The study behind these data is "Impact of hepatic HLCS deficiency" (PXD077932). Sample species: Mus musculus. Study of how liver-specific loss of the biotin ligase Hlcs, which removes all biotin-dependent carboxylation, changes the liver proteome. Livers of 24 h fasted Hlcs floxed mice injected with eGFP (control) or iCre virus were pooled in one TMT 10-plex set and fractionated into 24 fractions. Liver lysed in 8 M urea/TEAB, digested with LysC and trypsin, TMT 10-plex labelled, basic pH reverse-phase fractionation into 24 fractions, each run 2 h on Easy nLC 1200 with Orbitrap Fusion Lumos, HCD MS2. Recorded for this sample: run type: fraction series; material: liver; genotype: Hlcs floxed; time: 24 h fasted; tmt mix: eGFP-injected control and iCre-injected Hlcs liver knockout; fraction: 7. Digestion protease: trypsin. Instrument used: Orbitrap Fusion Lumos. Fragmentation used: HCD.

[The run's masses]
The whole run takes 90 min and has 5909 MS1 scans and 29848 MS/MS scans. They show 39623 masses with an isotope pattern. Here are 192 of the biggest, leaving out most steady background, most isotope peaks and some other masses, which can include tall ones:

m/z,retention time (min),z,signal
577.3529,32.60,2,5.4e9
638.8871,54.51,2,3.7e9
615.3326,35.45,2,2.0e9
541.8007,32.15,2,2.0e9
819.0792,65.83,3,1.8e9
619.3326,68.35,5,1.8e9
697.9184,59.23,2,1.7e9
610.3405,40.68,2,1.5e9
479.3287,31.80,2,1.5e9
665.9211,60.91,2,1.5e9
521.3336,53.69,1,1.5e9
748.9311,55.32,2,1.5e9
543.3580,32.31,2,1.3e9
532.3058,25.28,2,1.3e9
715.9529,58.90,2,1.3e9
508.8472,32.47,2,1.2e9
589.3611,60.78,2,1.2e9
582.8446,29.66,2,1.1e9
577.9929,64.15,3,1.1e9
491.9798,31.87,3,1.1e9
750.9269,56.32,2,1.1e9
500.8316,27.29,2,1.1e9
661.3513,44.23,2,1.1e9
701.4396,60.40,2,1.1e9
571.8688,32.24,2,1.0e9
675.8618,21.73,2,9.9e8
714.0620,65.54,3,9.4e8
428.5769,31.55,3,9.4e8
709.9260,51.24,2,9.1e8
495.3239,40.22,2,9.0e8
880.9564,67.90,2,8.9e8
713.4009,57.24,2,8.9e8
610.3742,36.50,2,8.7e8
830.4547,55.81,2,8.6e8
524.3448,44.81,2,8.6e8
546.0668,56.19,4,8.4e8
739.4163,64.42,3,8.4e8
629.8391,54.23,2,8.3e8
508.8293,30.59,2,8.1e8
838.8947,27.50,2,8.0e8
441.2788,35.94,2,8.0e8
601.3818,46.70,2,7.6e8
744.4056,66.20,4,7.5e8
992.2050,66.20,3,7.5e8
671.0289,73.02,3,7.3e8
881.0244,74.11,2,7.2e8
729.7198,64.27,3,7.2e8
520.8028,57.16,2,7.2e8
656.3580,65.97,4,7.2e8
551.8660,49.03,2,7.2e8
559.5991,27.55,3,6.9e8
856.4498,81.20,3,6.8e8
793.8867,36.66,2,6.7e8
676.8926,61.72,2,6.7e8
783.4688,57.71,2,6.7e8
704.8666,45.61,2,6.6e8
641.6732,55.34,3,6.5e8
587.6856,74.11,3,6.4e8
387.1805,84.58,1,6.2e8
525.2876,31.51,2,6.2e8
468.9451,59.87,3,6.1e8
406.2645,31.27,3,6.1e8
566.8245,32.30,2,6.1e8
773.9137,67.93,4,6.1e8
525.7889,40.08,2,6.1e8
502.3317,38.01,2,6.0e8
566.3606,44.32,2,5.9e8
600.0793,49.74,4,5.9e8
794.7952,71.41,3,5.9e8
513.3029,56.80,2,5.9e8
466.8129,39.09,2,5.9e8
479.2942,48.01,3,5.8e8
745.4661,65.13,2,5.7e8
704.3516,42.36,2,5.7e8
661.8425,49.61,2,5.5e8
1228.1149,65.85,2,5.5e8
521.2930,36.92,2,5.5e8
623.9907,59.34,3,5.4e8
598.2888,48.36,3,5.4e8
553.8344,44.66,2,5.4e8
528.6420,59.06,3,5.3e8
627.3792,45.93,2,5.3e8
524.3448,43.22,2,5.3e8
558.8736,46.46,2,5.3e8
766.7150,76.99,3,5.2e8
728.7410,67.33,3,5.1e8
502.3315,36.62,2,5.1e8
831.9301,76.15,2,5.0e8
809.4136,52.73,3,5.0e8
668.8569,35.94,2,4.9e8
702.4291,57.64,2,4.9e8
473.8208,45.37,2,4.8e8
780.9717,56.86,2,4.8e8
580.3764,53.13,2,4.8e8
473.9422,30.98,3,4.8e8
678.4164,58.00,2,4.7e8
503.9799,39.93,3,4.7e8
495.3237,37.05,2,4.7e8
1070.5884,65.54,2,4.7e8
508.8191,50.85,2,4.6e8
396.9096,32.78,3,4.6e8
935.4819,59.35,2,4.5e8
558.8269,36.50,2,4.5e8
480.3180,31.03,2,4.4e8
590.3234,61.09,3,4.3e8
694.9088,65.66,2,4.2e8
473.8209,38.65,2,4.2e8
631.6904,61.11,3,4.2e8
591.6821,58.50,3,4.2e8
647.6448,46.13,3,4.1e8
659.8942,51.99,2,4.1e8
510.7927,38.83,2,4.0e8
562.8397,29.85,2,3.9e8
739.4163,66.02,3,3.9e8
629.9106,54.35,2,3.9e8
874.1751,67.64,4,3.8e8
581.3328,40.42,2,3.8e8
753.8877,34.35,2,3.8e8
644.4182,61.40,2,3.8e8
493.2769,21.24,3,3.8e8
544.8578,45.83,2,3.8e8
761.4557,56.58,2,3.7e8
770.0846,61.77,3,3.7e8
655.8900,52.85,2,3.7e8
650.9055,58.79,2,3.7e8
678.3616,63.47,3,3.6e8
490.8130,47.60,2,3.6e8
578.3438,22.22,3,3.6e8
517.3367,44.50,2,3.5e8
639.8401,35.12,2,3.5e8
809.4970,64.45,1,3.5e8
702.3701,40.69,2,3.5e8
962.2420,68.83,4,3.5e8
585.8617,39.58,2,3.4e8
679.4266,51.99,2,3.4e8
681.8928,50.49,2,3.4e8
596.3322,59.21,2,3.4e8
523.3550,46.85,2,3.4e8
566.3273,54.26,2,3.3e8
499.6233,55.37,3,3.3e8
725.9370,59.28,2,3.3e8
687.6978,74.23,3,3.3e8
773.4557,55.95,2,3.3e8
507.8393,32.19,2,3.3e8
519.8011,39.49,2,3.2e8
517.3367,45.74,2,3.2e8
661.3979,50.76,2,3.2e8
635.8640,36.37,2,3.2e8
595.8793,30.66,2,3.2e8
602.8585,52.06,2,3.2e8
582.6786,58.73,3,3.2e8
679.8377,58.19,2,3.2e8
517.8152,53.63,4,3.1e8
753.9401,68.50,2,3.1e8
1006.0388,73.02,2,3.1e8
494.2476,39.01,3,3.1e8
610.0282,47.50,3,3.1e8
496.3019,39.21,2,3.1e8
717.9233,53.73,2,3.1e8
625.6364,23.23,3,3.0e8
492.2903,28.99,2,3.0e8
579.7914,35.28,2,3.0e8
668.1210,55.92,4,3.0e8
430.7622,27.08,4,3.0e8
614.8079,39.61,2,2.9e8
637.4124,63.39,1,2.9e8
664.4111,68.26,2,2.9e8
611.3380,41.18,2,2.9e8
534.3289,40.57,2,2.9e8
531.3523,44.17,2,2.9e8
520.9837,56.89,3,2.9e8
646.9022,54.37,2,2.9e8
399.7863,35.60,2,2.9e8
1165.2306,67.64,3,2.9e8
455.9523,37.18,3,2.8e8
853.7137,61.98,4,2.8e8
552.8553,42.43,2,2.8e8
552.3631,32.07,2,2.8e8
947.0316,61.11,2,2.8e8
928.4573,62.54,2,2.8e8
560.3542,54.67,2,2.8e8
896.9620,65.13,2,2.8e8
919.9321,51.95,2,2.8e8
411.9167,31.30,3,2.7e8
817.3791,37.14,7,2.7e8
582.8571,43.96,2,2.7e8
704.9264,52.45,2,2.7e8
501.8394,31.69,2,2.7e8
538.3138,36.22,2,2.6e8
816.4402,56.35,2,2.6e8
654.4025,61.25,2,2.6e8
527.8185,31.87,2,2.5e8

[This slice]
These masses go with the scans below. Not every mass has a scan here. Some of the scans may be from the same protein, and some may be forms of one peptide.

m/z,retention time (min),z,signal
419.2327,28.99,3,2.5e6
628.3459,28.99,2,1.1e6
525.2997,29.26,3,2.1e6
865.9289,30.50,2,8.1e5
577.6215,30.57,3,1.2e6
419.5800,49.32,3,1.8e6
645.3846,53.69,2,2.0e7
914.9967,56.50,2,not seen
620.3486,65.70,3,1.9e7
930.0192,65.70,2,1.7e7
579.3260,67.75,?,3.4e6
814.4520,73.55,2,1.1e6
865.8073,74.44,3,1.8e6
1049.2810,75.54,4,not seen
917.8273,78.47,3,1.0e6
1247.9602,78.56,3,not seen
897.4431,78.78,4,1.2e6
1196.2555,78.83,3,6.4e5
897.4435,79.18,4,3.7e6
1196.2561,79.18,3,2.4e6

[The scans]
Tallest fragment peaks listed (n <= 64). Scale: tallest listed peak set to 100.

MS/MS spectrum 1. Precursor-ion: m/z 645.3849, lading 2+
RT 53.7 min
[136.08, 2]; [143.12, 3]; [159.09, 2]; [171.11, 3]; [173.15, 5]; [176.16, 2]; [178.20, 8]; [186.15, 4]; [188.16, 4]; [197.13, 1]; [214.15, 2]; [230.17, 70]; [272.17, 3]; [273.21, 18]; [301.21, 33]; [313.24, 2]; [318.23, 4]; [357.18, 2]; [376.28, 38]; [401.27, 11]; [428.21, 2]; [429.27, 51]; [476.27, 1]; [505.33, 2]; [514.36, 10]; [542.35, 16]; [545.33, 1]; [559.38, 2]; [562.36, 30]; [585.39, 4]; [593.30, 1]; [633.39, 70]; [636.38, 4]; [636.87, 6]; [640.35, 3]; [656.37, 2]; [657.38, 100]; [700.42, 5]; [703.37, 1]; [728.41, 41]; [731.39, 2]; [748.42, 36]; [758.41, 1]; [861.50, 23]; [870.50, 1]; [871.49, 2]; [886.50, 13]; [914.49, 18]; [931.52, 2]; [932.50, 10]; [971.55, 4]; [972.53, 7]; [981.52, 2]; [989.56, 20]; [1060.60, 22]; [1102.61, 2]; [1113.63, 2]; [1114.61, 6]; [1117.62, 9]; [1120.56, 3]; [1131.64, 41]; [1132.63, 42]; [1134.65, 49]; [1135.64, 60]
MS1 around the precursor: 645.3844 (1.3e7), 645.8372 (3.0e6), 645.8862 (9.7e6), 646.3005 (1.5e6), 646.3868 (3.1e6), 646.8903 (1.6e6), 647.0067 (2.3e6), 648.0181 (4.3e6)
Assignments:
mz,ion
376.28,y(1) +K[TMT6plex]
562.36,y(2) +W
633.39,y(3) +A
748.42,y(4) +D
861.50,y(5) +I
989.56,y(6) +Q
301.21,b(1) +[TMT6plex]-A
429.27,b(2) +Q
542.35,b(3) +I
657.38,b(4) +D
728.41,b(5) +A
914.49,b(6) +W
545.33,y(2)-NH3
731.39,y(4)-NH3
971.55,y(6)-H2O
972.53,y(6)-NH3
640.35,b(4)-NH3
273.21,a(1)
401.27,a(2)
514.36,a(3)
700.42,a(5)
886.50,a(6)
636.38,precursor-H2O^2
636.87,precursor-NH3^2
357.18,internal QID
428.21,internal QIDA
159.09,imm. W
230.17,intact tag
Best hit: [TMT6plex]-AQIDAWK[TMT6plex]
Assignment confidence: 99%
Could also be: -
Protein: Peroxisomal succinyl-coenzyme A thioesterase (Acot4, Q8BWN8)

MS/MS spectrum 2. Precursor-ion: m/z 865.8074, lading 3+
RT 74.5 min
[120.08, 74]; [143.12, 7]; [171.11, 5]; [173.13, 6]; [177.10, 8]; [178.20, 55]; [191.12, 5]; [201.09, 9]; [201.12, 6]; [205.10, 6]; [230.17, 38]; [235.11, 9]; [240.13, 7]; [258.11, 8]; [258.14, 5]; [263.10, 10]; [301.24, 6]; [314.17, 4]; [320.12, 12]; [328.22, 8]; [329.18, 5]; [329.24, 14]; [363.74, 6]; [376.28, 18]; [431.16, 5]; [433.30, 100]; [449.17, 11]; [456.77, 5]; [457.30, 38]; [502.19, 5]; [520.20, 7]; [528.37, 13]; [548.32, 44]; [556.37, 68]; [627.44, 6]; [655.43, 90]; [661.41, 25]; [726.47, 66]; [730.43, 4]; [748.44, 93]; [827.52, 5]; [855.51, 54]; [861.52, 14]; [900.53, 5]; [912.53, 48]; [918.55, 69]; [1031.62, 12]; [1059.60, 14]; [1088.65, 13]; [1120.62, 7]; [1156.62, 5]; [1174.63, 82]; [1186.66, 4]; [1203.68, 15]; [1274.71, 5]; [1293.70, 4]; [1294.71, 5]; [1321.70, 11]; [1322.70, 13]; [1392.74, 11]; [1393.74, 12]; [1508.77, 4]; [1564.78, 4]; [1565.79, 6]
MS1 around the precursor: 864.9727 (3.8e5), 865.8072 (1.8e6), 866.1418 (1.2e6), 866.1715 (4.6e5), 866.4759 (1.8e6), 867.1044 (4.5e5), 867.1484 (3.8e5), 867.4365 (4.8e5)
Assignments:
mz,ion
376.28,y(1) +K[TMT6plex]
433.30,y(2) +G
548.32,y(3) +D
661.41,y(4) +L
748.44,y(5) +S
861.52,y(6) +I
918.55,y(7) +G
1088.65,y(9) +GI
1203.68,y(10) +N[Deamidated]
1274.71,y(11) +A
329.24,b(1) +[TMT6plex]-V
457.30,b(2) +Q
556.37,b(3) +V
655.43,b(4) +V
726.47,b(5) +A
855.51,b(6) +E
912.53,b(7) +G
1059.60,b(8) +F
1174.63,b(9) +D
1321.70,b(10) +F
1392.74,b(11) +A
1564.78,b(13) +N[Deamidated]G
730.43,y(5)-H2O
900.53,y(7)-H2O
1186.66,y(10)-NH3
1156.62,b(9)-H2O
301.24,a(1)
528.37,a(3)
627.44,a(4)
827.52,a(6)
1293.70,a(10)
143.12,internal VA-CO
171.11,internal VA
173.13,internal IS-CO
177.10,internal GF-CO
201.09,internal AE
201.12,internal IS
205.10,internal GF
235.11,internal FD-CO
240.13,internal GIS-H2O
258.11,internal AEG
258.14,internal GIS
263.10,internal FD
320.12,internal GFD
449.17,internal EGFD
120.08,imm. F
230.17,intact tag
1294.71,a(10) isotope
1322.70,b(10) isotope
1393.74,b(11) isotope
1565.79,b(13) isotope
Best hit: [TMT6plex]-VQVVAEGFDFAN[Deamidated]GIGISLDGK[TMT6plex]
Assignment confidence: 99%
Could also be: -
Protein: Serum paraoxonase/arylesterase 1 (Pon1, P52430)

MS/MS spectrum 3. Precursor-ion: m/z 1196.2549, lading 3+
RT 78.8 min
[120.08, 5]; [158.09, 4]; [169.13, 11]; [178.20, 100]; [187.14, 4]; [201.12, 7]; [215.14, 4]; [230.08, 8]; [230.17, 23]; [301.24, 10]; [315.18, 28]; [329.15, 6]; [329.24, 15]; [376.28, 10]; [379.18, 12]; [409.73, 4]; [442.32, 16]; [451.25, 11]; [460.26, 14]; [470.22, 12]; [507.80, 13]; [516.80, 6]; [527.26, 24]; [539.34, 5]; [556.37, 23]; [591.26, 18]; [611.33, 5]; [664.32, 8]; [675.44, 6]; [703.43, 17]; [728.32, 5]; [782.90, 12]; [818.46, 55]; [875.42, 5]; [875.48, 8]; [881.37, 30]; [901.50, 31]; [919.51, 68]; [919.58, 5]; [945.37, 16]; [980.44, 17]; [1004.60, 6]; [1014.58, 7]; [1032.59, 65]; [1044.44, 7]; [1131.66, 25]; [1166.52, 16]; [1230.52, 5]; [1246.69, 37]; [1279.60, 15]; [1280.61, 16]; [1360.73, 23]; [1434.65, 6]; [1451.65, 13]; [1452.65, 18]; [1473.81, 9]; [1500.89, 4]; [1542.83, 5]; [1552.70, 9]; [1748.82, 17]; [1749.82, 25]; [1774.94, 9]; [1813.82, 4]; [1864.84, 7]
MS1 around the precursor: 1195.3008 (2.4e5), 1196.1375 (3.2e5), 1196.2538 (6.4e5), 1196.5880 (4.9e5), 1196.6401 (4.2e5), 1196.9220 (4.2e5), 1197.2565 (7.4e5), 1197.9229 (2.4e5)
Assignments:
mz,ion
379.18,y(3) +GM[Oxidation]R
591.26,y(5) +PN[Deamidated]
728.32,y(6) +H
945.37,y(8) +GC[Carbamidomethyl]
1044.44,y(9) +V
1230.52,y(10) +W
329.24,b(1) +[TMT6plex]-V
442.32,b(2) +L
556.37,b(3) +N
703.43,b(4) +F
818.46,b(5) +D
919.51,b(6) +T
1032.59,b(7) +L
1131.66,b(8) +V
1246.69,b(9) +D
1360.73,b(10) +N
1473.81,b(11) +I
1774.94,b(14) +SVD
158.09,y(1)-NH3
315.18,y(3)-CH4SO
527.26,y(5)-CH4SO
664.32,y(6)-CH4SO
881.37,y(8)-CH4SO
980.44,y(9)-CH4SO
1166.52,y(10)-CH4SO
1279.60,y(11)-CH4SO
1451.65,y(13)-CH4SO
1552.70,y(14)-CH4SO
1748.82,y(16)-CH4SO
539.34,b(3)-NH3
901.50,b(6)-H2O
1014.58,b(7)-H2O
1542.83,b(12)-H2O
301.24,a(1)
675.44,a(4)
1004.60,a(7)
187.14,internal TL-CO
201.12,internal IS
215.14,internal TL
230.08,internal DN
329.15,internal VDN
470.22,internal PVTGD
120.08,imm. F
230.17,intact tag
1280.61,y(11)-CH4SO isotope
1452.65,y(13)-CH4SO isotope
1749.82,y(16)-CH4SO isotope
Best hit: [TMT6plex]-VLNFDTLVDNISVDPVTGDLWVGC[Carbamidomethyl]HPN[Deamidated]GM[Oxidation]R
Assignment confidence: 98%
Could also be: -
Protein: Serum paraoxonase/arylesterase 1 (Pon1, P52430)

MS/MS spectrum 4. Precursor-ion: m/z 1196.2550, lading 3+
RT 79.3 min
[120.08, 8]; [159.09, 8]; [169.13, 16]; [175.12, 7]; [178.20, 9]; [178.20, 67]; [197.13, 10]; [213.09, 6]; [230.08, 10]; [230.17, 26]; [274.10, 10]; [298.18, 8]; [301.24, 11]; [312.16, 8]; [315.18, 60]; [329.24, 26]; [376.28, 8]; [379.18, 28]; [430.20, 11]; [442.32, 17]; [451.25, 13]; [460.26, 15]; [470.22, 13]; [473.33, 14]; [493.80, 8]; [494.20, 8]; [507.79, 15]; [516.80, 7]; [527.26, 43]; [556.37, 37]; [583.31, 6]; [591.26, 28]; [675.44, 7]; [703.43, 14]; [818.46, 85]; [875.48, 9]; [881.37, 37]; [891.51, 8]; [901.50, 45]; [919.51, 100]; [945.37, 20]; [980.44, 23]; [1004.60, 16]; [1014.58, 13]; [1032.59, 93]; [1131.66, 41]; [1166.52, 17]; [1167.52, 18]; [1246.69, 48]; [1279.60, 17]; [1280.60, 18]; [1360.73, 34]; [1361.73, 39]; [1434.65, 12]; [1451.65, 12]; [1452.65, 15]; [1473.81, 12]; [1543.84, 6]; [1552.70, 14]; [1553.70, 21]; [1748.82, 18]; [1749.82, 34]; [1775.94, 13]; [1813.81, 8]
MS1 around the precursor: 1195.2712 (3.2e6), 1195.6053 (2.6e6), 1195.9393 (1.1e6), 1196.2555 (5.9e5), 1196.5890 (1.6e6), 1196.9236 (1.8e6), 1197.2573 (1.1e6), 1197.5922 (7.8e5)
The same precursor as scan 3 and at about the same time. The peaks in common include scan 3's b(7), b(8), b(9), b(10), b(11), y(3), y(5) and y(8).
Assignments:
mz,ion
175.12,y(1) +R
379.18,y(3) +GM[Oxidation]
494.20,y(4) +N[Deamidated]
591.26,y(5) +P
945.37,y(8) +GC[Carbamidomethyl]H
329.24,b(1) +[TMT6plex]-V
442.32,b(2) +L
556.37,b(3) +N
703.43,b(4) +F
818.46,b(5) +D
919.51,b(6) +T
1032.59,b(7) +L
1131.66,b(8) +V
1246.69,b(9) +D
1360.73,b(10) +N
1473.81,b(11) +I
315.18,y(3)-CH4SO
430.20,y(4)-CH4SO
527.26,y(5)-CH4SO
881.37,y(8)-CH4SO
980.44,y(9)-CH4SO
1166.52,y(10)-CH4SO
1279.60,y(11)-CH4SO
1451.65,y(13)-CH4SO
1552.70,y(14)-CH4SO
1748.82,y(16)-CH4SO
901.50,b(6)-H2O
1014.58,b(7)-H2O
301.24,a(1)
675.44,a(4)
891.51,a(6)
1004.60,a(7)
169.13,internal PV-CO
197.13,internal PV
213.09,internal DP
230.08,internal DN
274.10,internal TGD
298.18,internal PVT
312.16,internal VDP
470.22,internal PVTGD
583.31,internal PVTGDL
120.08,imm. F
159.09,imm. W
230.17,intact tag
1167.52,y(10)-CH4SO isotope
1280.60,y(11)-CH4SO isotope
1361.73,b(10) isotope
1452.65,y(13)-CH4SO isotope
1553.70,y(14)-CH4SO isotope
1749.82,y(16)-CH4SO isotope
Best hit: [TMT6plex]-VLNFDTLVDNISVDPVTGDLWVGC[Carbamidomethyl]HPN[Deamidated]GM[Oxidation]R
Assignment confidence: 99%
Could also be: -
Protein: Serum paraoxonase/arylesterase 1 (Pon1, P52430)

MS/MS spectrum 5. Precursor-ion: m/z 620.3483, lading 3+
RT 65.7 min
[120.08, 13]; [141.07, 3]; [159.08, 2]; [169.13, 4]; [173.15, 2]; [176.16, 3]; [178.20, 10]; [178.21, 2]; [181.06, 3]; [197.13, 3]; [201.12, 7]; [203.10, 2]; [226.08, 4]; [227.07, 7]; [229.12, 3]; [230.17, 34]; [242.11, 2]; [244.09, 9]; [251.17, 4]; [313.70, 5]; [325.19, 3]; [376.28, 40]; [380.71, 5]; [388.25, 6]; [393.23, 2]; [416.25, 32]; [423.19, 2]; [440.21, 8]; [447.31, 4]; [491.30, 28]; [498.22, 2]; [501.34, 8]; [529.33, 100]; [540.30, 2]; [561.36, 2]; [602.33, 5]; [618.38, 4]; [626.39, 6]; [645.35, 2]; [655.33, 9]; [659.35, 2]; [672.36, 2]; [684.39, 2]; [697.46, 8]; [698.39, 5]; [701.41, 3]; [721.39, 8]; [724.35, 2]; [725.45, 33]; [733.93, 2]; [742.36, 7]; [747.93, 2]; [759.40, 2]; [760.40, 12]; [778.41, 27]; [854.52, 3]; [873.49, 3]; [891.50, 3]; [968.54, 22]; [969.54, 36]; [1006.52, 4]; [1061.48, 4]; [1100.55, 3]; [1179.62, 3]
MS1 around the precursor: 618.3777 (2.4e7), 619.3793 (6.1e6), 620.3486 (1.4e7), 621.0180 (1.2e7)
Assignments:
mz,ion
376.28,y(1) +K[TMT6plex]
491.30,y(2) +D
721.39,y(4) +TE
778.41,y(5) +G
891.50,y(6) +L
1006.52,y(7) +D
416.25,b(1) +[TMT6plex]-W
529.33,b(2) +L
626.39,b(3) +P
725.45,b(4) +V
968.54,b(6) +QD
602.33,y(3)-H2O
760.40,y(5)-H2O
380.71,y(5)-H2O^2
873.49,y(6)-H2O
388.25,a(1)
501.34,a(2)
697.46,a(4)
141.07,internal GT-H2O
159.08,internal GT
169.13,internal PV-CO
197.13,internal PV
201.12,internal DL-CO
229.12,internal DL
244.09,internal QD
325.19,internal PVQ
440.21,internal PVQD
230.17,intact tag
Best hit: [TMT6plex]-WLPVQDLGTEDK[TMT6plex]
Assignment confidence: 99%
Could also be: -
Protein: Signal peptidase complex subunit 1 (Spcs1, Q9D958)

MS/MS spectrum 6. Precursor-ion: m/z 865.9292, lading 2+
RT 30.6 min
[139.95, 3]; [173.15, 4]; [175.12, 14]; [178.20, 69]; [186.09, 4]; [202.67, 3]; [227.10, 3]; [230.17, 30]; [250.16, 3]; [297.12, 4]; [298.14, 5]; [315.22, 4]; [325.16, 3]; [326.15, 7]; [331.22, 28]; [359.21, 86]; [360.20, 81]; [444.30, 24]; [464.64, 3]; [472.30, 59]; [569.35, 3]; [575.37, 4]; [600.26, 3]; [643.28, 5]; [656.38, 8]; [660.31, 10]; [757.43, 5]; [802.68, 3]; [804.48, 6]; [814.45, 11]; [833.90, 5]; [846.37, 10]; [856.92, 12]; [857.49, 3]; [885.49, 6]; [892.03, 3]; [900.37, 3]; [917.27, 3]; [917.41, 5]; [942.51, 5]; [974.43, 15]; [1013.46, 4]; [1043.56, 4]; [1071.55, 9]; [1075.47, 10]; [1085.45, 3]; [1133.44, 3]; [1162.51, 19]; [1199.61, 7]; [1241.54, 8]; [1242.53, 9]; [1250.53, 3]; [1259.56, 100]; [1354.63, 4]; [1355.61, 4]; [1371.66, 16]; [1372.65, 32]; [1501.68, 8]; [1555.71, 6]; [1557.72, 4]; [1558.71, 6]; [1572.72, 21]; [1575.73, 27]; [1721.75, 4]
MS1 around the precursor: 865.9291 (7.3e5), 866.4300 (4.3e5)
Assignments:
mz,ion
175.12,y(1) +R
360.20,y(3) +GQ
660.31,y(6) +QGD
846.37,y(8) +GE
917.41,y(9) +A
974.43,y(10) +G
1075.47,y(11) +T
1162.51,y(12) +S
1259.56,y(13) +P
1372.65,y(14) +L
359.21,b(1) +[TMT6plex]-E
472.30,b(2) +L
569.35,b(3) +P
656.38,b(4) +S
757.43,b(5) +T
814.45,b(6) +G
885.49,b(7) +A
942.51,b(8) +G
1071.55,b(9) +E
1199.61,b(10) +Q
1371.66,b(12) +GD
643.28,y(6)-NH3
1241.54,y(13)-H2O
1242.53,y(13)-NH3
1355.61,y(14)-NH3
1354.63,b(12)-NH3
331.22,a(1)
444.30,a(2)
857.49,a(7)
1043.56,a(9)
856.92,precursor-H2O^2
186.09,internal QG
230.17,intact tag
Best hit: [TMT6plex]-ELPSTGAGEQGDGQR
Assignment confidence: 99%
Could also be: -
Protein: Isoform 2 of Cadherin-related family member 5 (Cdhr5, Q8VHF2-2)

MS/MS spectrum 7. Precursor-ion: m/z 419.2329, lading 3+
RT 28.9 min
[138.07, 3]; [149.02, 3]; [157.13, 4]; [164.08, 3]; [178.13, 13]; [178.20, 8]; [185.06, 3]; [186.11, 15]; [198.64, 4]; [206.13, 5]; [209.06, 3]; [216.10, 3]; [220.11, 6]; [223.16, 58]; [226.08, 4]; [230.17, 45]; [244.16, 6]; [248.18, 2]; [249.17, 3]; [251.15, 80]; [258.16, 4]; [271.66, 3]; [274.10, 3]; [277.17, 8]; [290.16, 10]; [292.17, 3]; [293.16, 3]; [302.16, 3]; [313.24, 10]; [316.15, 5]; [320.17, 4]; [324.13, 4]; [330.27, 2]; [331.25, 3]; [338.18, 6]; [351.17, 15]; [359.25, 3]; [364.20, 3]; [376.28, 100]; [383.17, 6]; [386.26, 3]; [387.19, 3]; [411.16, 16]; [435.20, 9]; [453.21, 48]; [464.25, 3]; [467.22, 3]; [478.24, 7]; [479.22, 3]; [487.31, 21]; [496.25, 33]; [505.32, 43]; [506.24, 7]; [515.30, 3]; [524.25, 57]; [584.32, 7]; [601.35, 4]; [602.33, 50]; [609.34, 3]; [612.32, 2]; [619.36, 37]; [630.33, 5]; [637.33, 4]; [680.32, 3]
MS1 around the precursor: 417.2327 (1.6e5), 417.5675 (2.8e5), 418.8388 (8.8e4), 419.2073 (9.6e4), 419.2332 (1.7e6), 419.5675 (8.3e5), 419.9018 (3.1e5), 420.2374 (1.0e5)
Assignments:
mz,ion
376.28,y(1) +K[TMT6plex]
505.32,y(2) +E
619.36,y(3) +N
251.15,b(2) +HL
338.18,b(3) +S
453.21,b(4) +D
524.25,b(5) +A
637.33,b(6) +I
359.25,y(1)-NH3
487.31,y(2)-H2O
244.16,y(2)-H2O^2
601.35,y(3)-H2O
602.33,y(3)-NH3
320.17,b(3)-H2O
435.20,b(4)-H2O
506.24,b(5)-H2O
223.16,a(2)
496.25,a(5)
609.34,a(6)
274.10,internal SDA
316.15,internal LSD
387.19,internal LSDA
230.17,intact tag
Best hit: HLSDAINEK[TMT6plex]
Assignment confidence: 99%
Could also be: -
Protein: Mitochondrial inner membrane m-AAA protease component AFG3L2 (Afg3l2, Q8JZQ2)

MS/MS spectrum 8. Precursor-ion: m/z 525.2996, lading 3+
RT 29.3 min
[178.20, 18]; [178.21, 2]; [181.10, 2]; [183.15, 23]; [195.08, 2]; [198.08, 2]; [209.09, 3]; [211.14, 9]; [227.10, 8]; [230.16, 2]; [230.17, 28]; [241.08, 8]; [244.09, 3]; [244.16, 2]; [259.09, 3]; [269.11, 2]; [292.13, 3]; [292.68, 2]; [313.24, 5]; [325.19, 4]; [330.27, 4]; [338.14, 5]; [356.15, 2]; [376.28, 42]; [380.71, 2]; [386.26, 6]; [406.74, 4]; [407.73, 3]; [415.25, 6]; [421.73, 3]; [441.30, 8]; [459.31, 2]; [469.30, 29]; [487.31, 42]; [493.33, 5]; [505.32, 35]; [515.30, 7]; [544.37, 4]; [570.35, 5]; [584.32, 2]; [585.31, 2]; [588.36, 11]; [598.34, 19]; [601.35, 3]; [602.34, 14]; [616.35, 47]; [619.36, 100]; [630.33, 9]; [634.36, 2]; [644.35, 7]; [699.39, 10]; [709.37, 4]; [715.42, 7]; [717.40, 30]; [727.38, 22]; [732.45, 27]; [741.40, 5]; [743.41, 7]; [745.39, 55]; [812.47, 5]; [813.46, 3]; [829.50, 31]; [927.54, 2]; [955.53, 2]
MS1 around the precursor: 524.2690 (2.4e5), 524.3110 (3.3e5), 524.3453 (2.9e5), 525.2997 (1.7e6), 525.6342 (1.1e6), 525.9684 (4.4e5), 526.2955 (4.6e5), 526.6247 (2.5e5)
Assignments:
mz,ion
376.28,y(1) +K[TMT6plex]
505.32,y(2) +E
619.36,y(3) +N
732.45,y(4) +L
829.50,y(5) +P
415.25,y(5)^2
487.31,b(2) +EK[TMT6plex]
244.16,b(2)^2
616.35,b(3) +E
745.39,b(4) +E
421.73,b(5)^2 +P
955.53,b(6) +L
601.35,y(3)-H2O
602.34,y(3)-NH3
715.42,y(4)-NH3
812.47,y(5)-NH3
406.74,y(5)-NH3^2
469.30,b(2)-H2O
598.34,b(3)-H2O
727.38,b(4)-H2O
459.31,a(2)
588.36,a(3)
717.40,a(4)
927.54,a(6)
183.15,internal PL-CO
209.09,internal EP-H2O
211.14,internal PL
227.10,internal EP
241.08,internal EE-H2O
244.09,internal NE
259.09,internal EE
325.19,internal PLN
338.14,internal EEP-H2O
356.15,internal EEP
230.17,intact tag
Best hit: EK[TMT6plex]EEPLNEK[TMT6plex]
Assignment confidence: 99%
Could also be: -
Protein: Mitochondrial inner membrane m-AAA protease component AFG3L2 (Afg3l2, Q8JZQ2)

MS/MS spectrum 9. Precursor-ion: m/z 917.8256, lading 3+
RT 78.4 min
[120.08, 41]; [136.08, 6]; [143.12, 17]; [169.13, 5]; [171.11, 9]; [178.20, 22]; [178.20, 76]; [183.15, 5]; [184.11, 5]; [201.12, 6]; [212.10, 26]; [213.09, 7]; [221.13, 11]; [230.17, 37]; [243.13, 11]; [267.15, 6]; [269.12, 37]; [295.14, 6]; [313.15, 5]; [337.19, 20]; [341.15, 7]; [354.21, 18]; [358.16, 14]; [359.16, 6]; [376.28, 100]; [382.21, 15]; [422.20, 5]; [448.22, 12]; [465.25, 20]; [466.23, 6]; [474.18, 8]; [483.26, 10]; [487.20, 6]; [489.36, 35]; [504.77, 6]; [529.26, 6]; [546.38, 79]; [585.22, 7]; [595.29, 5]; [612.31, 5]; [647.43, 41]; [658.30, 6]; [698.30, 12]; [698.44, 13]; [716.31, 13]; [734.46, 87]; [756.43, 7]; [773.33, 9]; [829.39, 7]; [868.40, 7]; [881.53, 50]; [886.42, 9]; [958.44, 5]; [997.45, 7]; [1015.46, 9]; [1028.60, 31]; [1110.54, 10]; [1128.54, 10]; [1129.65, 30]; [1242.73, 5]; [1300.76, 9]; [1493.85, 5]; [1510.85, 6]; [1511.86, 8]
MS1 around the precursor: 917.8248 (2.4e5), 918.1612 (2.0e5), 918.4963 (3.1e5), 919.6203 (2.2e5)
Assignments:
mz,ion
376.28,y(1) +K[TMT6plex]
489.36,y(2) +L
546.38,y(3) +G
647.43,y(4) +T
734.46,y(5) +S
881.53,y(6) +F
1028.60,y(7) +F
1129.65,y(8) +T
1242.73,y(9) +L
1510.85,y(12) +PNG
171.11,b(2) +GI
529.26,b(6)
658.30,b(7) +E
773.33,b(8) +D
886.42,b(9) +L
1015.46,b(10) +E
1128.54,b(11) +I
868.40,b(9)-H2O
997.45,b(10)-H2O
1110.54,b(11)-H2O
143.12,a(2)
184.11,internal PN-CO
212.10,internal PN
243.13,internal IE
267.15,internal FF-CO
269.12,internal PNG
295.14,internal FF
358.16,internal EDL
359.16,internal ETGA
382.21,internal LPNG
483.26,internal PNGLT
487.20,internal EDLE
120.08,imm. F
230.17,intact tag
1511.86,y(12) isotope
Best hit: GIETGAEDLEILPNGLTFFSTGLK[TMT6plex]
Assignment confidence: 99%
Could also be: -
Protein: Serum paraoxonase/arylesterase 1 (Pon1, P52430)

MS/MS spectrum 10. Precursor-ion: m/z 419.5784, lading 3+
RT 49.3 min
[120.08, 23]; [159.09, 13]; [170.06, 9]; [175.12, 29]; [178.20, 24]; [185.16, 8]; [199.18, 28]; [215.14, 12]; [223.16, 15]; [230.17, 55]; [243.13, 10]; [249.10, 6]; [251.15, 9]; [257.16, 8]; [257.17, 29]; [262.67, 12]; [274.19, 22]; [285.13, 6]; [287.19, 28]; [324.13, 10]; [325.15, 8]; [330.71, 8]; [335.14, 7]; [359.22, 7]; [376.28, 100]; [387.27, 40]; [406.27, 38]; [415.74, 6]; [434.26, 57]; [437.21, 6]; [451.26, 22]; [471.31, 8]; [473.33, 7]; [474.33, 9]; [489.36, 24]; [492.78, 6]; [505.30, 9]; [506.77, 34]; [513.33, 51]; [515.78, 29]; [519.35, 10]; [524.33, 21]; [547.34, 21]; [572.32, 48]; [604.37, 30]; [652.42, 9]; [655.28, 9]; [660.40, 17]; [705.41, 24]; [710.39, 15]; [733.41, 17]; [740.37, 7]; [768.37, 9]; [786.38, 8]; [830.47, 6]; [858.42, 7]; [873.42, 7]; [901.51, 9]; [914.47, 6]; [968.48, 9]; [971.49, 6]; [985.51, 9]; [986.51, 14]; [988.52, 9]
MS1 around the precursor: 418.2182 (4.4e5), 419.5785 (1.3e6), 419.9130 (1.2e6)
Assignments:
mz,ion
175.12,y(1) +R
274.19,y(2) +V
387.27,y(3) +I
524.33,y(4) +H
262.67,y(4)^2
710.39,y(6) +GE
287.19,b(1) +[TMT6plex]-G
434.26,b(2) +F
547.34,b(3) +L
604.37,b(4) +G
733.41,b(5) +E
257.16,y(2)-NH3
406.27,a(2)
519.35,a(3)
705.41,a(5)
324.13,internal GEH
437.21,internal LGEH
120.08,imm. F
230.17,intact tag
Best hit: [TMT6plex]-GFLGEHIVR
Assignment confidence: 90%
Could also be: -
Protein: 3 beta-hydroxysteroid dehydrogenase type 7 (Hsd3b7, Q9EQC1)

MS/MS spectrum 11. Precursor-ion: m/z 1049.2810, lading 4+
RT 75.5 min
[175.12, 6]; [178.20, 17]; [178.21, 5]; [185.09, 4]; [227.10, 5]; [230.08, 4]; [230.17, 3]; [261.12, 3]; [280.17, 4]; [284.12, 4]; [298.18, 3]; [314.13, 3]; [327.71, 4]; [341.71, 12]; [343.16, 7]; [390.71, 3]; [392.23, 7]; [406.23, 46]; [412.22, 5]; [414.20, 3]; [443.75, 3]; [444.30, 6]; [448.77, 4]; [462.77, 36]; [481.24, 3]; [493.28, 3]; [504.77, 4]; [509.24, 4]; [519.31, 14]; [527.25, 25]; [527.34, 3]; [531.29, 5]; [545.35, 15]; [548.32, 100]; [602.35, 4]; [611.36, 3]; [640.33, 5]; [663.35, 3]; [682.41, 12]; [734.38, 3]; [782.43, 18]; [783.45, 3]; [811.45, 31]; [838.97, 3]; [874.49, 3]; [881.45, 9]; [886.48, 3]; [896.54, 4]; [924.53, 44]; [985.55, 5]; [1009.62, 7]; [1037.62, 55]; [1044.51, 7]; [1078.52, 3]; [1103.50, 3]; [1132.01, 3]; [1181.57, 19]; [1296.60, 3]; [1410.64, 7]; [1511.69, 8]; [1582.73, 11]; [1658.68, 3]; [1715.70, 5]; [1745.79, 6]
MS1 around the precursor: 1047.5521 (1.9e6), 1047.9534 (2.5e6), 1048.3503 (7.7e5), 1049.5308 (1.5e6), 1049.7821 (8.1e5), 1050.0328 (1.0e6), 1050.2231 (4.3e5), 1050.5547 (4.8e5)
Assignments:
mz,ion
175.12,y(1) +R
548.32,y(4) +PYL
663.35,y(5) +D
734.38,y(6) +A
881.45,y(7) +F
1044.51,y(8) +Y
1181.57,y(9) +H
1296.60,y(10) +D
1410.64,y(11) +N
1511.69,y(12) +T
1582.73,y(13) +A
1745.79,y(14) +Y
1103.50,y(18)^2
1132.01,y(19)^2 +G
444.30,b(2) +[TMT6plex]-TI
545.35,b(3) +T
682.41,b(4) +H
341.71,b(4)^2
811.45,b(5) +E
406.23,b(5)^2
924.53,b(6) +L
462.77,b(6)^2
1037.62,b(7) +L
519.31,b(7)^2
611.36,b(9)^2 +PS
782.43,b(12)^2 +IND
838.97,b(13)^2 +I
874.49,b(14)^2 +A
531.29,y(4)-NH3
527.34,b(3)-H2O
602.35,b(9)-H2O^2
783.45,a(5)
896.54,a(6)
1009.62,a(7)
185.09,internal PS
227.10,internal PE
230.08,internal ND
261.12,internal PY
280.17,internal LPS-H2O
284.12,internal GPE
298.18,internal LPS
314.13,internal PES
343.16,internal IND
412.22,internal PSIN
414.20,internal NDIA
481.24,internal ITHE
493.28,internal HELL
527.25,internal PSIND
640.33,internal PSINDI
230.17,intact tag
Best hit: [TMT6plex]-TITHELLPSINDIAAIGPESFYATNDHYFADPYLR
Assignment confidence: 99%
Could also be: -
Protein: Serum paraoxonase/arylesterase 1 (Pon1, P52430)

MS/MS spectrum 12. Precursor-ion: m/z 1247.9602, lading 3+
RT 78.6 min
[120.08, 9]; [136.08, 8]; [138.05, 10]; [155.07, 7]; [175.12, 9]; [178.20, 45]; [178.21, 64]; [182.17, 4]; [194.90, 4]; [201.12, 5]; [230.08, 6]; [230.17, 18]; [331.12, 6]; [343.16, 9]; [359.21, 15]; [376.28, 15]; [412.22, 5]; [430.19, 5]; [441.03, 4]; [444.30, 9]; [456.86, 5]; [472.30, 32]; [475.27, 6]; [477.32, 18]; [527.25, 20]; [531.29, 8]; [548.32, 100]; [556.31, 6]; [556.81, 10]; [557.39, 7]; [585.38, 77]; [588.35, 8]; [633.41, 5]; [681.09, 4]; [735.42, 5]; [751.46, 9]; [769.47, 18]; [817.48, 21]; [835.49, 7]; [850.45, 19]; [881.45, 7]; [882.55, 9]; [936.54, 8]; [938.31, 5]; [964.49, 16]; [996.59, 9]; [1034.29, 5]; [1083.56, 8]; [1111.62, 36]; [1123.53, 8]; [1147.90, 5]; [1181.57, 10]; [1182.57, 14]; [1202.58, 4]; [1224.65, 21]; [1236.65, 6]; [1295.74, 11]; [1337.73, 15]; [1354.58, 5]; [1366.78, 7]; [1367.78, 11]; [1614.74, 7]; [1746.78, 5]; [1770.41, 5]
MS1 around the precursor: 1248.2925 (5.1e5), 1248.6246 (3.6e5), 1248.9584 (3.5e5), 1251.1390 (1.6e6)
Against scan 11, this peptide measures about 452.24 Da lighter. Recurring here: that scan's y(1), y(4), y(7) and y(9). Moved by the same mass: that scan's b(5) to 359.21 (b(1) here), b(6) to 472.30 (b(2) here), b(7) to 585.38 (b(3) here).
Assignments:
mz,ion
175.12,y(1) +R
548.32,y(4) +PYL
881.45,y(7) +FAD
1181.57,y(9) +HY
359.21,b(1) +[TMT6plex]-E
472.30,b(2) +L
585.38,b(3) +L
769.47,b(5) +PS
882.55,b(6) +I
996.59,b(7) +N
1111.62,b(8) +D
1295.74,b(10) +IA
1366.78,b(11) +A
531.29,y(4)-NH3
751.46,b(5)-H2O
444.30,a(2)
557.39,a(3)
201.12,internal SI
230.08,internal ND
331.12,internal TND
343.16,internal IND
412.22,internal PSIN
527.25,internal PSIND
120.08,imm. F
136.08,imm. Y
230.17,intact tag
1182.57,y(9) isotope
1367.78,b(11) isotope
Best hit: [TMT6plex]-ELLPSINDIAAIGPESFYATNDHYFADPYLR
Assignment confidence: 90%
Could also be: -
Protein: Serum paraoxonase/arylesterase 1 (Pon1, P52430)

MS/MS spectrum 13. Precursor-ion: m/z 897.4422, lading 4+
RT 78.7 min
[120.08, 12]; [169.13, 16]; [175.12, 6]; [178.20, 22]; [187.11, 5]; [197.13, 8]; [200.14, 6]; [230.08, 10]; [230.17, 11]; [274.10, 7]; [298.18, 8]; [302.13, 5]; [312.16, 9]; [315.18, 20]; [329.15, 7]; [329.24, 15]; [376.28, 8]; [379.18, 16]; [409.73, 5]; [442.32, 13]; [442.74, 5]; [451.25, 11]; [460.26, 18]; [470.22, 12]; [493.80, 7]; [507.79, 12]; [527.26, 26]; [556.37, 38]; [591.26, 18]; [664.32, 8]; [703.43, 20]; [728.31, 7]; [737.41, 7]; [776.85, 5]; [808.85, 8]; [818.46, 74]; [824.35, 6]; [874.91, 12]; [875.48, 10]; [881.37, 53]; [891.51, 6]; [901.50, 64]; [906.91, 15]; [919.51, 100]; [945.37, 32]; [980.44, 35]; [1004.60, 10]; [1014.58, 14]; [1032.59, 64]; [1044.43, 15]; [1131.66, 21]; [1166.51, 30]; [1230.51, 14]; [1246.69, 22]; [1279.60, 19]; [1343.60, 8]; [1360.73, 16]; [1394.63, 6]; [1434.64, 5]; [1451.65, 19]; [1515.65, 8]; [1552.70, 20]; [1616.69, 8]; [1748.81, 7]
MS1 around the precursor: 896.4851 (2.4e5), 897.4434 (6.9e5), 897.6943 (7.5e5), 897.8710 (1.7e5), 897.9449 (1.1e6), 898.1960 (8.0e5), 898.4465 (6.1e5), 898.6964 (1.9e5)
The same neutral mass as scan 3, in a different charge state and at about the same time. Shared peaks include that scan's b(9), b(10), y(3), y(5), y(6), y(8), y(9) and y(10).
Assignments:
mz,ion
175.12,y(1) +R
379.18,y(3) +GM[Oxidation]
591.26,y(5) +PN[Deamidated]
728.31,y(6) +H
945.37,y(8) +GC[Carbamidomethyl]
1044.43,y(9) +V
1230.51,y(10) +W
1343.60,y(11) +L
1515.65,y(13) +GD
1616.69,y(14) +T
808.85,y(14)^2
906.91,y(16)^2 +PV
329.24,b(1) +[TMT6plex]-V
442.32,b(2) +L
556.37,b(3) +N
703.43,b(4) +F
818.46,b(5) +D
919.51,b(6) +T
1032.59,b(7) +L
1131.66,b(8) +V
1246.69,b(9) +D
1360.73,b(10) +N
315.18,y(3)-CH4SO
527.26,y(5)-CH4SO
664.32,y(6)-CH4SO
824.35,y(7)-CH4SO
881.37,y(8)-CH4SO
980.44,y(9)-CH4SO
1166.51,y(10)-CH4SO
1279.60,y(11)-CH4SO
1394.63,y(12)-CH4SO
1451.65,y(13)-CH4SO
1552.70,y(14)-CH4SO
776.85,y(14)-CH4SO^2
1748.81,y(16)-CH4SO
874.91,y(16)-CH4SO^2
901.50,b(6)-H2O
1014.58,b(7)-H2O
891.51,a(6)
1004.60,a(7)
169.13,internal PV-CO
187.11,internal SV
197.13,internal PV
230.08,internal DN
274.10,internal TGD
298.18,internal PVT
302.13,internal SVD
312.16,internal VDP
329.15,internal VDN
470.22,internal PVTGD
120.08,imm. F
230.17,intact tag
Best hit: [TMT6plex]-VLNFDTLVDNISVDPVTGDLWVGC[Carbamidomethyl]HPN[Deamidated]GM[Oxidation]R
Assignment confidence: 98%
Could also be: -
Protein: Serum paraoxonase/arylesterase 1 (Pon1, P52430)

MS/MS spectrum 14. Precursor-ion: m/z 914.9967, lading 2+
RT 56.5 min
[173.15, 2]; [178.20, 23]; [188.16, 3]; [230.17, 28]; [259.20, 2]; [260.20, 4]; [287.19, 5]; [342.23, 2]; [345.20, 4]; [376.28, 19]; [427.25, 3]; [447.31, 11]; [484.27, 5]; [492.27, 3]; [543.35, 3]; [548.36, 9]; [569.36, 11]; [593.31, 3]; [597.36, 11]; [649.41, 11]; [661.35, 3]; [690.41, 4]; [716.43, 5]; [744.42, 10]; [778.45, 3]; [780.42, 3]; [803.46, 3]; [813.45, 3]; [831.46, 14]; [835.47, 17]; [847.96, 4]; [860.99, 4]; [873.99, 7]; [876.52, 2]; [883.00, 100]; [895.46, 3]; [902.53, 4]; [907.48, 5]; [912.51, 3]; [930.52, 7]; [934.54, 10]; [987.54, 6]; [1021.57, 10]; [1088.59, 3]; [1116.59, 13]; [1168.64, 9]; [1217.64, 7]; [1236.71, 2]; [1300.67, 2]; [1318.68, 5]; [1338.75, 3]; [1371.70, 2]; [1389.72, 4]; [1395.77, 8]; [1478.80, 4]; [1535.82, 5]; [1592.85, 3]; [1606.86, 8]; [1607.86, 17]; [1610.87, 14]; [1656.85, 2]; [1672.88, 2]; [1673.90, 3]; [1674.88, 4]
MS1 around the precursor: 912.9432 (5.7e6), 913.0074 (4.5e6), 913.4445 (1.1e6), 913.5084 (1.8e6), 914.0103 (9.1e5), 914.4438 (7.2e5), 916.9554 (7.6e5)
Assignments:
mz,ion
376.28,y(1) +K[TMT6plex]
447.31,y(2) +A
548.36,y(3) +T
649.41,y(4) +T
778.45,y(5) +E
835.47,y(6) +G
934.54,y(7) +V
1021.57,y(8) +S
1168.64,y(9) +F
1338.75,y(11) +GL
1395.77,y(12) +G
287.19,b(1) +[TMT6plex]-G
661.35,b(5)
895.46,b(7) +FS
1478.80,y(13)-CH4SO
427.25,b(3)-CH4SO
484.27,b(4)-CH4SO
597.36,b(5)-CH4SO
744.42,b(6)-CH4SO
831.46,b(7)-CH4SO
930.52,b(8)-CH4SO
987.54,b(9)-CH4SO
1116.59,b(10)-CH4SO
1217.64,b(11)-CH4SO
1318.68,b(12)-CH4SO
1389.72,b(13)-CH4SO
259.20,a(1)
883.00,precursor-CH4SO^2
230.17,intact tag
Best hit: [TMT6plex]-GM[Oxidation]GGLFSVGETTAK[TMT6plex]
Assignment confidence: 99%
Could also be: -
Protein: Mitochondrial inner membrane m-AAA protease component AFG3L2 (Afg3l2, Q8JZQ2)

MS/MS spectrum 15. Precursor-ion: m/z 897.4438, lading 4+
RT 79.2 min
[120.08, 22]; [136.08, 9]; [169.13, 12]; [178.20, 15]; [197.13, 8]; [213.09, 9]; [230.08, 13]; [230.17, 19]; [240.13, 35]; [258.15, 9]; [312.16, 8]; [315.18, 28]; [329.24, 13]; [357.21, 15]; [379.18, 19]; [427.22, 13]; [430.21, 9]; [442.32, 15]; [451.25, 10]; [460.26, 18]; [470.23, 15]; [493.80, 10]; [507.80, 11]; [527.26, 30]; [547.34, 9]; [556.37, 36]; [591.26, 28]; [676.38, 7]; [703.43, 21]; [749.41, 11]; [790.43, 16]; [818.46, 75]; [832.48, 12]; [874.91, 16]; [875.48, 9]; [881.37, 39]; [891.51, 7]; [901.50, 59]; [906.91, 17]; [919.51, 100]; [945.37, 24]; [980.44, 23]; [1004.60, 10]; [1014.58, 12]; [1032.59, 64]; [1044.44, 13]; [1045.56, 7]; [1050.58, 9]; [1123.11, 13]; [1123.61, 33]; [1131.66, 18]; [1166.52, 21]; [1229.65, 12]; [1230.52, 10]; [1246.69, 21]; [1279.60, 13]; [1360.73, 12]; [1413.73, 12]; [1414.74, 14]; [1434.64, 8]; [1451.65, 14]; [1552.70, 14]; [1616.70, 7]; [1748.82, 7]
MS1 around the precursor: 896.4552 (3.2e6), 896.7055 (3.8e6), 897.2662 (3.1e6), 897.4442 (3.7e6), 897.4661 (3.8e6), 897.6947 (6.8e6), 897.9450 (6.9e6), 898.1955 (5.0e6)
Same neutral mass as scan 4, at another charge and at about the same time. Shared peaks include that scan's b(6), b(7), b(8), b(9), b(10), y(3), y(5) and y(8).
Assignments:
mz,ion
379.18,y(3) +GM[Oxidation]R
591.26,y(5) +PN[Deamidated]
945.37,y(8) +GC[Carbamidomethyl]H
1044.44,y(9) +V
1230.52,y(10) +W
1616.70,y(14)
906.91,y(16)^2 +PV
329.24,b(1) +[TMT6plex]-V
442.32,b(2) +L
556.37,b(3) +N
703.43,b(4) +F
818.46,b(5) +D
919.51,b(6) +T
1032.59,b(7) +L
1131.66,b(8) +V
1246.69,b(9) +D
1360.73,b(10) +N
315.18,y(3)-CH4SO
430.21,y(4)-CH4SO
527.26,y(5)-CH4SO
881.37,y(8)-CH4SO
980.44,y(9)-CH4SO
1166.52,y(10)-CH4SO
1279.60,y(11)-CH4SO
1451.65,y(13)-CH4SO
1552.70,y(14)-CH4SO
1748.82,y(16)-CH4SO
874.91,y(16)-CH4SO^2
901.50,b(6)-H2O
1014.58,b(7)-H2O
891.51,a(6)
1004.60,a(7)
169.13,internal PV-CO
197.13,internal PV
213.09,internal DP
230.08,internal DN
240.13,internal VTG-H2O
258.15,internal VTG
312.16,internal VDP
470.23,internal PVTGD
120.08,imm. F
230.17,intact tag
Best hit: [TMT6plex]-VLNFDTLVDNISVDPVTGDLWVGC[Carbamidomethyl]HPN[Deamidated]GM[Oxidation]R
Assignment confidence: 98%
Could also be: -
Protein: Serum paraoxonase/arylesterase 1 (Pon1, P52430)

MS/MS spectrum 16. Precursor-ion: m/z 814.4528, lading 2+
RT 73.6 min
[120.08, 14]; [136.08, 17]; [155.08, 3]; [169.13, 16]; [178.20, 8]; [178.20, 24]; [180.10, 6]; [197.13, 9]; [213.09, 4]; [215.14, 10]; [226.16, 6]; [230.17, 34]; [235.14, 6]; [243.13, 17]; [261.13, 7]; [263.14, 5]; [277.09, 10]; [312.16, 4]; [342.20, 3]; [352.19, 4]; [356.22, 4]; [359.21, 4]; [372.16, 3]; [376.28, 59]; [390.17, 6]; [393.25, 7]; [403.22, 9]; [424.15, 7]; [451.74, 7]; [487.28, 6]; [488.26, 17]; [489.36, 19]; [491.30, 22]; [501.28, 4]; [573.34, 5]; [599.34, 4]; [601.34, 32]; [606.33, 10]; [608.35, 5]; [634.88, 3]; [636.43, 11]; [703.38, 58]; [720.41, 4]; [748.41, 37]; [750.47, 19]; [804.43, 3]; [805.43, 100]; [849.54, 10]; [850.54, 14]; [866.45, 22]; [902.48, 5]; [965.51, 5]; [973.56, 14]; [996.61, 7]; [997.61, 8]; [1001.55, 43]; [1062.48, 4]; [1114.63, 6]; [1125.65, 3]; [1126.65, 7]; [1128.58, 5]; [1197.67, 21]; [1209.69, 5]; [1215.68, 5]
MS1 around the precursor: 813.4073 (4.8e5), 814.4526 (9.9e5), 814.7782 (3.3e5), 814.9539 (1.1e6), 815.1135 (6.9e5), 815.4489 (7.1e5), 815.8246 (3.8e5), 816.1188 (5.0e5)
Assignments:
mz,ion
376.28,y(1) +K[TMT6plex]
489.36,y(2) +L
636.43,y(3) +F
750.47,y(4) +N
849.54,y(5) +V
996.61,y(6) +F
1125.65,y(7) +E
243.13,b(2) +LE
356.22,b(3) +I
215.14,a(2)
372.16,internal EIM[Oxidation]-H2O
390.17,internal EIM[Oxidation]
424.15,internal M[Oxidation]EF
120.08,imm. F
230.17,intact tag
997.61,y(6) isotope
Best hit: LEIM[Oxidation]EFVNFLK[TMT6plex]
Assignment confidence: 99%
Could also be: -
Protein: Mitochondrial inner membrane m-AAA protease component AFG3L2 (Afg3l2, Q8JZQ2) (or a close relative)

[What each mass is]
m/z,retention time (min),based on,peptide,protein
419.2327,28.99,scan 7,HLSDAINEK[TMT6plex],Afg3l2
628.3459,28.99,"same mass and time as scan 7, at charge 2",HLSDAINEK[TMT6plex],Afg3l2
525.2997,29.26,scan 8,EK[TMT6plex]EEPLNEK[TMT6plex],Afg3l2
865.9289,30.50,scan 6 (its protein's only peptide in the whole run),[TMT6plex]-ELPSTGAGEQGDGQR,Cdhr5 (rests on one peptide)
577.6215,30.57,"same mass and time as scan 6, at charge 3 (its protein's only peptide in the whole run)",[TMT6plex]-ELPSTGAGEQGDGQR,Cdhr5 (rests on one peptide)
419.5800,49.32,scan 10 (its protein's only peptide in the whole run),[TMT6plex]-GFLGEHIVR,Hsd3b7 (rests on one peptide)
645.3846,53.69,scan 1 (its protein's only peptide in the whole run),[TMT6plex]-AQIDAWK[TMT6plex],Acot4 (rests on one peptide)
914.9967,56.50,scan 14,[TMT6plex]-GM[Oxidation]GGLFSVGETTAK[TMT6plex],Afg3l2
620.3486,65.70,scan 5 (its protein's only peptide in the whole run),[TMT6plex]-WLPVQDLGTEDK[TMT6plex],Spcs1 (rests on one peptide)
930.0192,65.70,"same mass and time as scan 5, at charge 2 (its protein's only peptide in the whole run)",[TMT6plex]-WLPVQDLGTEDK[TMT6plex],Spcs1 (rests on one peptide)
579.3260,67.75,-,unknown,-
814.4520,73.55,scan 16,LEIM[Oxidation]EFVNFLK[TMT6plex],Afg3l2 (or a close relative)
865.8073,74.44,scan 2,[TMT6plex]-VQVVAEGFDFAN[Deamidated]GIGISLDGK[TMT6plex],Pon1
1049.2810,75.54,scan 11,[TMT6plex]-TITHELLPSINDIAAIGPESFYATNDHYFADPYLR,Pon1
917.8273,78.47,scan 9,GIETGAEDLEILPNGLTFFSTGLK[TMT6plex],Pon1
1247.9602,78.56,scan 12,[TMT6plex]-ELLPSINDIAAIGPESFYATNDHYFADPYLR,Pon1
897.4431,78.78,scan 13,[TMT6plex]-VLNFDTLVDNISVDPVTGDLWVGC[Carbamidomethyl]HPN[Deamidated]GM[Oxidation]R,Pon1
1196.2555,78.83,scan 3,[TMT6plex]-VLNFDTLVDNISVDPVTGDLWVGC[Carbamidomethyl]HPN[Deamidated]GM[Oxidation]R,Pon1
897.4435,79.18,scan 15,[TMT6plex]-VLNFDTLVDNISVDPVTGDLWVGC[Carbamidomethyl]HPN[Deamidated]GM[Oxidation]R,Pon1
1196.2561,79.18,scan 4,[TMT6plex]-VLNFDTLVDNISVDPVTGDLWVGC[Carbamidomethyl]HPN[Deamidated]GM[Oxidation]R,Pon1

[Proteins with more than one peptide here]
- Scans 2, 3, 4, 9, 11, 12, 13 and 15: 5 peptides of Serum paraoxonase/arylesterase 1 (Pon1, P52430). These scans cover residues 47-70, 158-192, 213-233 and 261-290 of its 355 residues.
- Scans 7, 8, 14 and 16: 4 peptides of Mitochondrial inner membrane m-AAA protease component AFG3L2 (Afg3l2, Q8JZQ2). These scans cover residues 283-296, 317-327, 534-542 and 791-799 of its 802 residues. 1 of the peptides could also come from a close relative.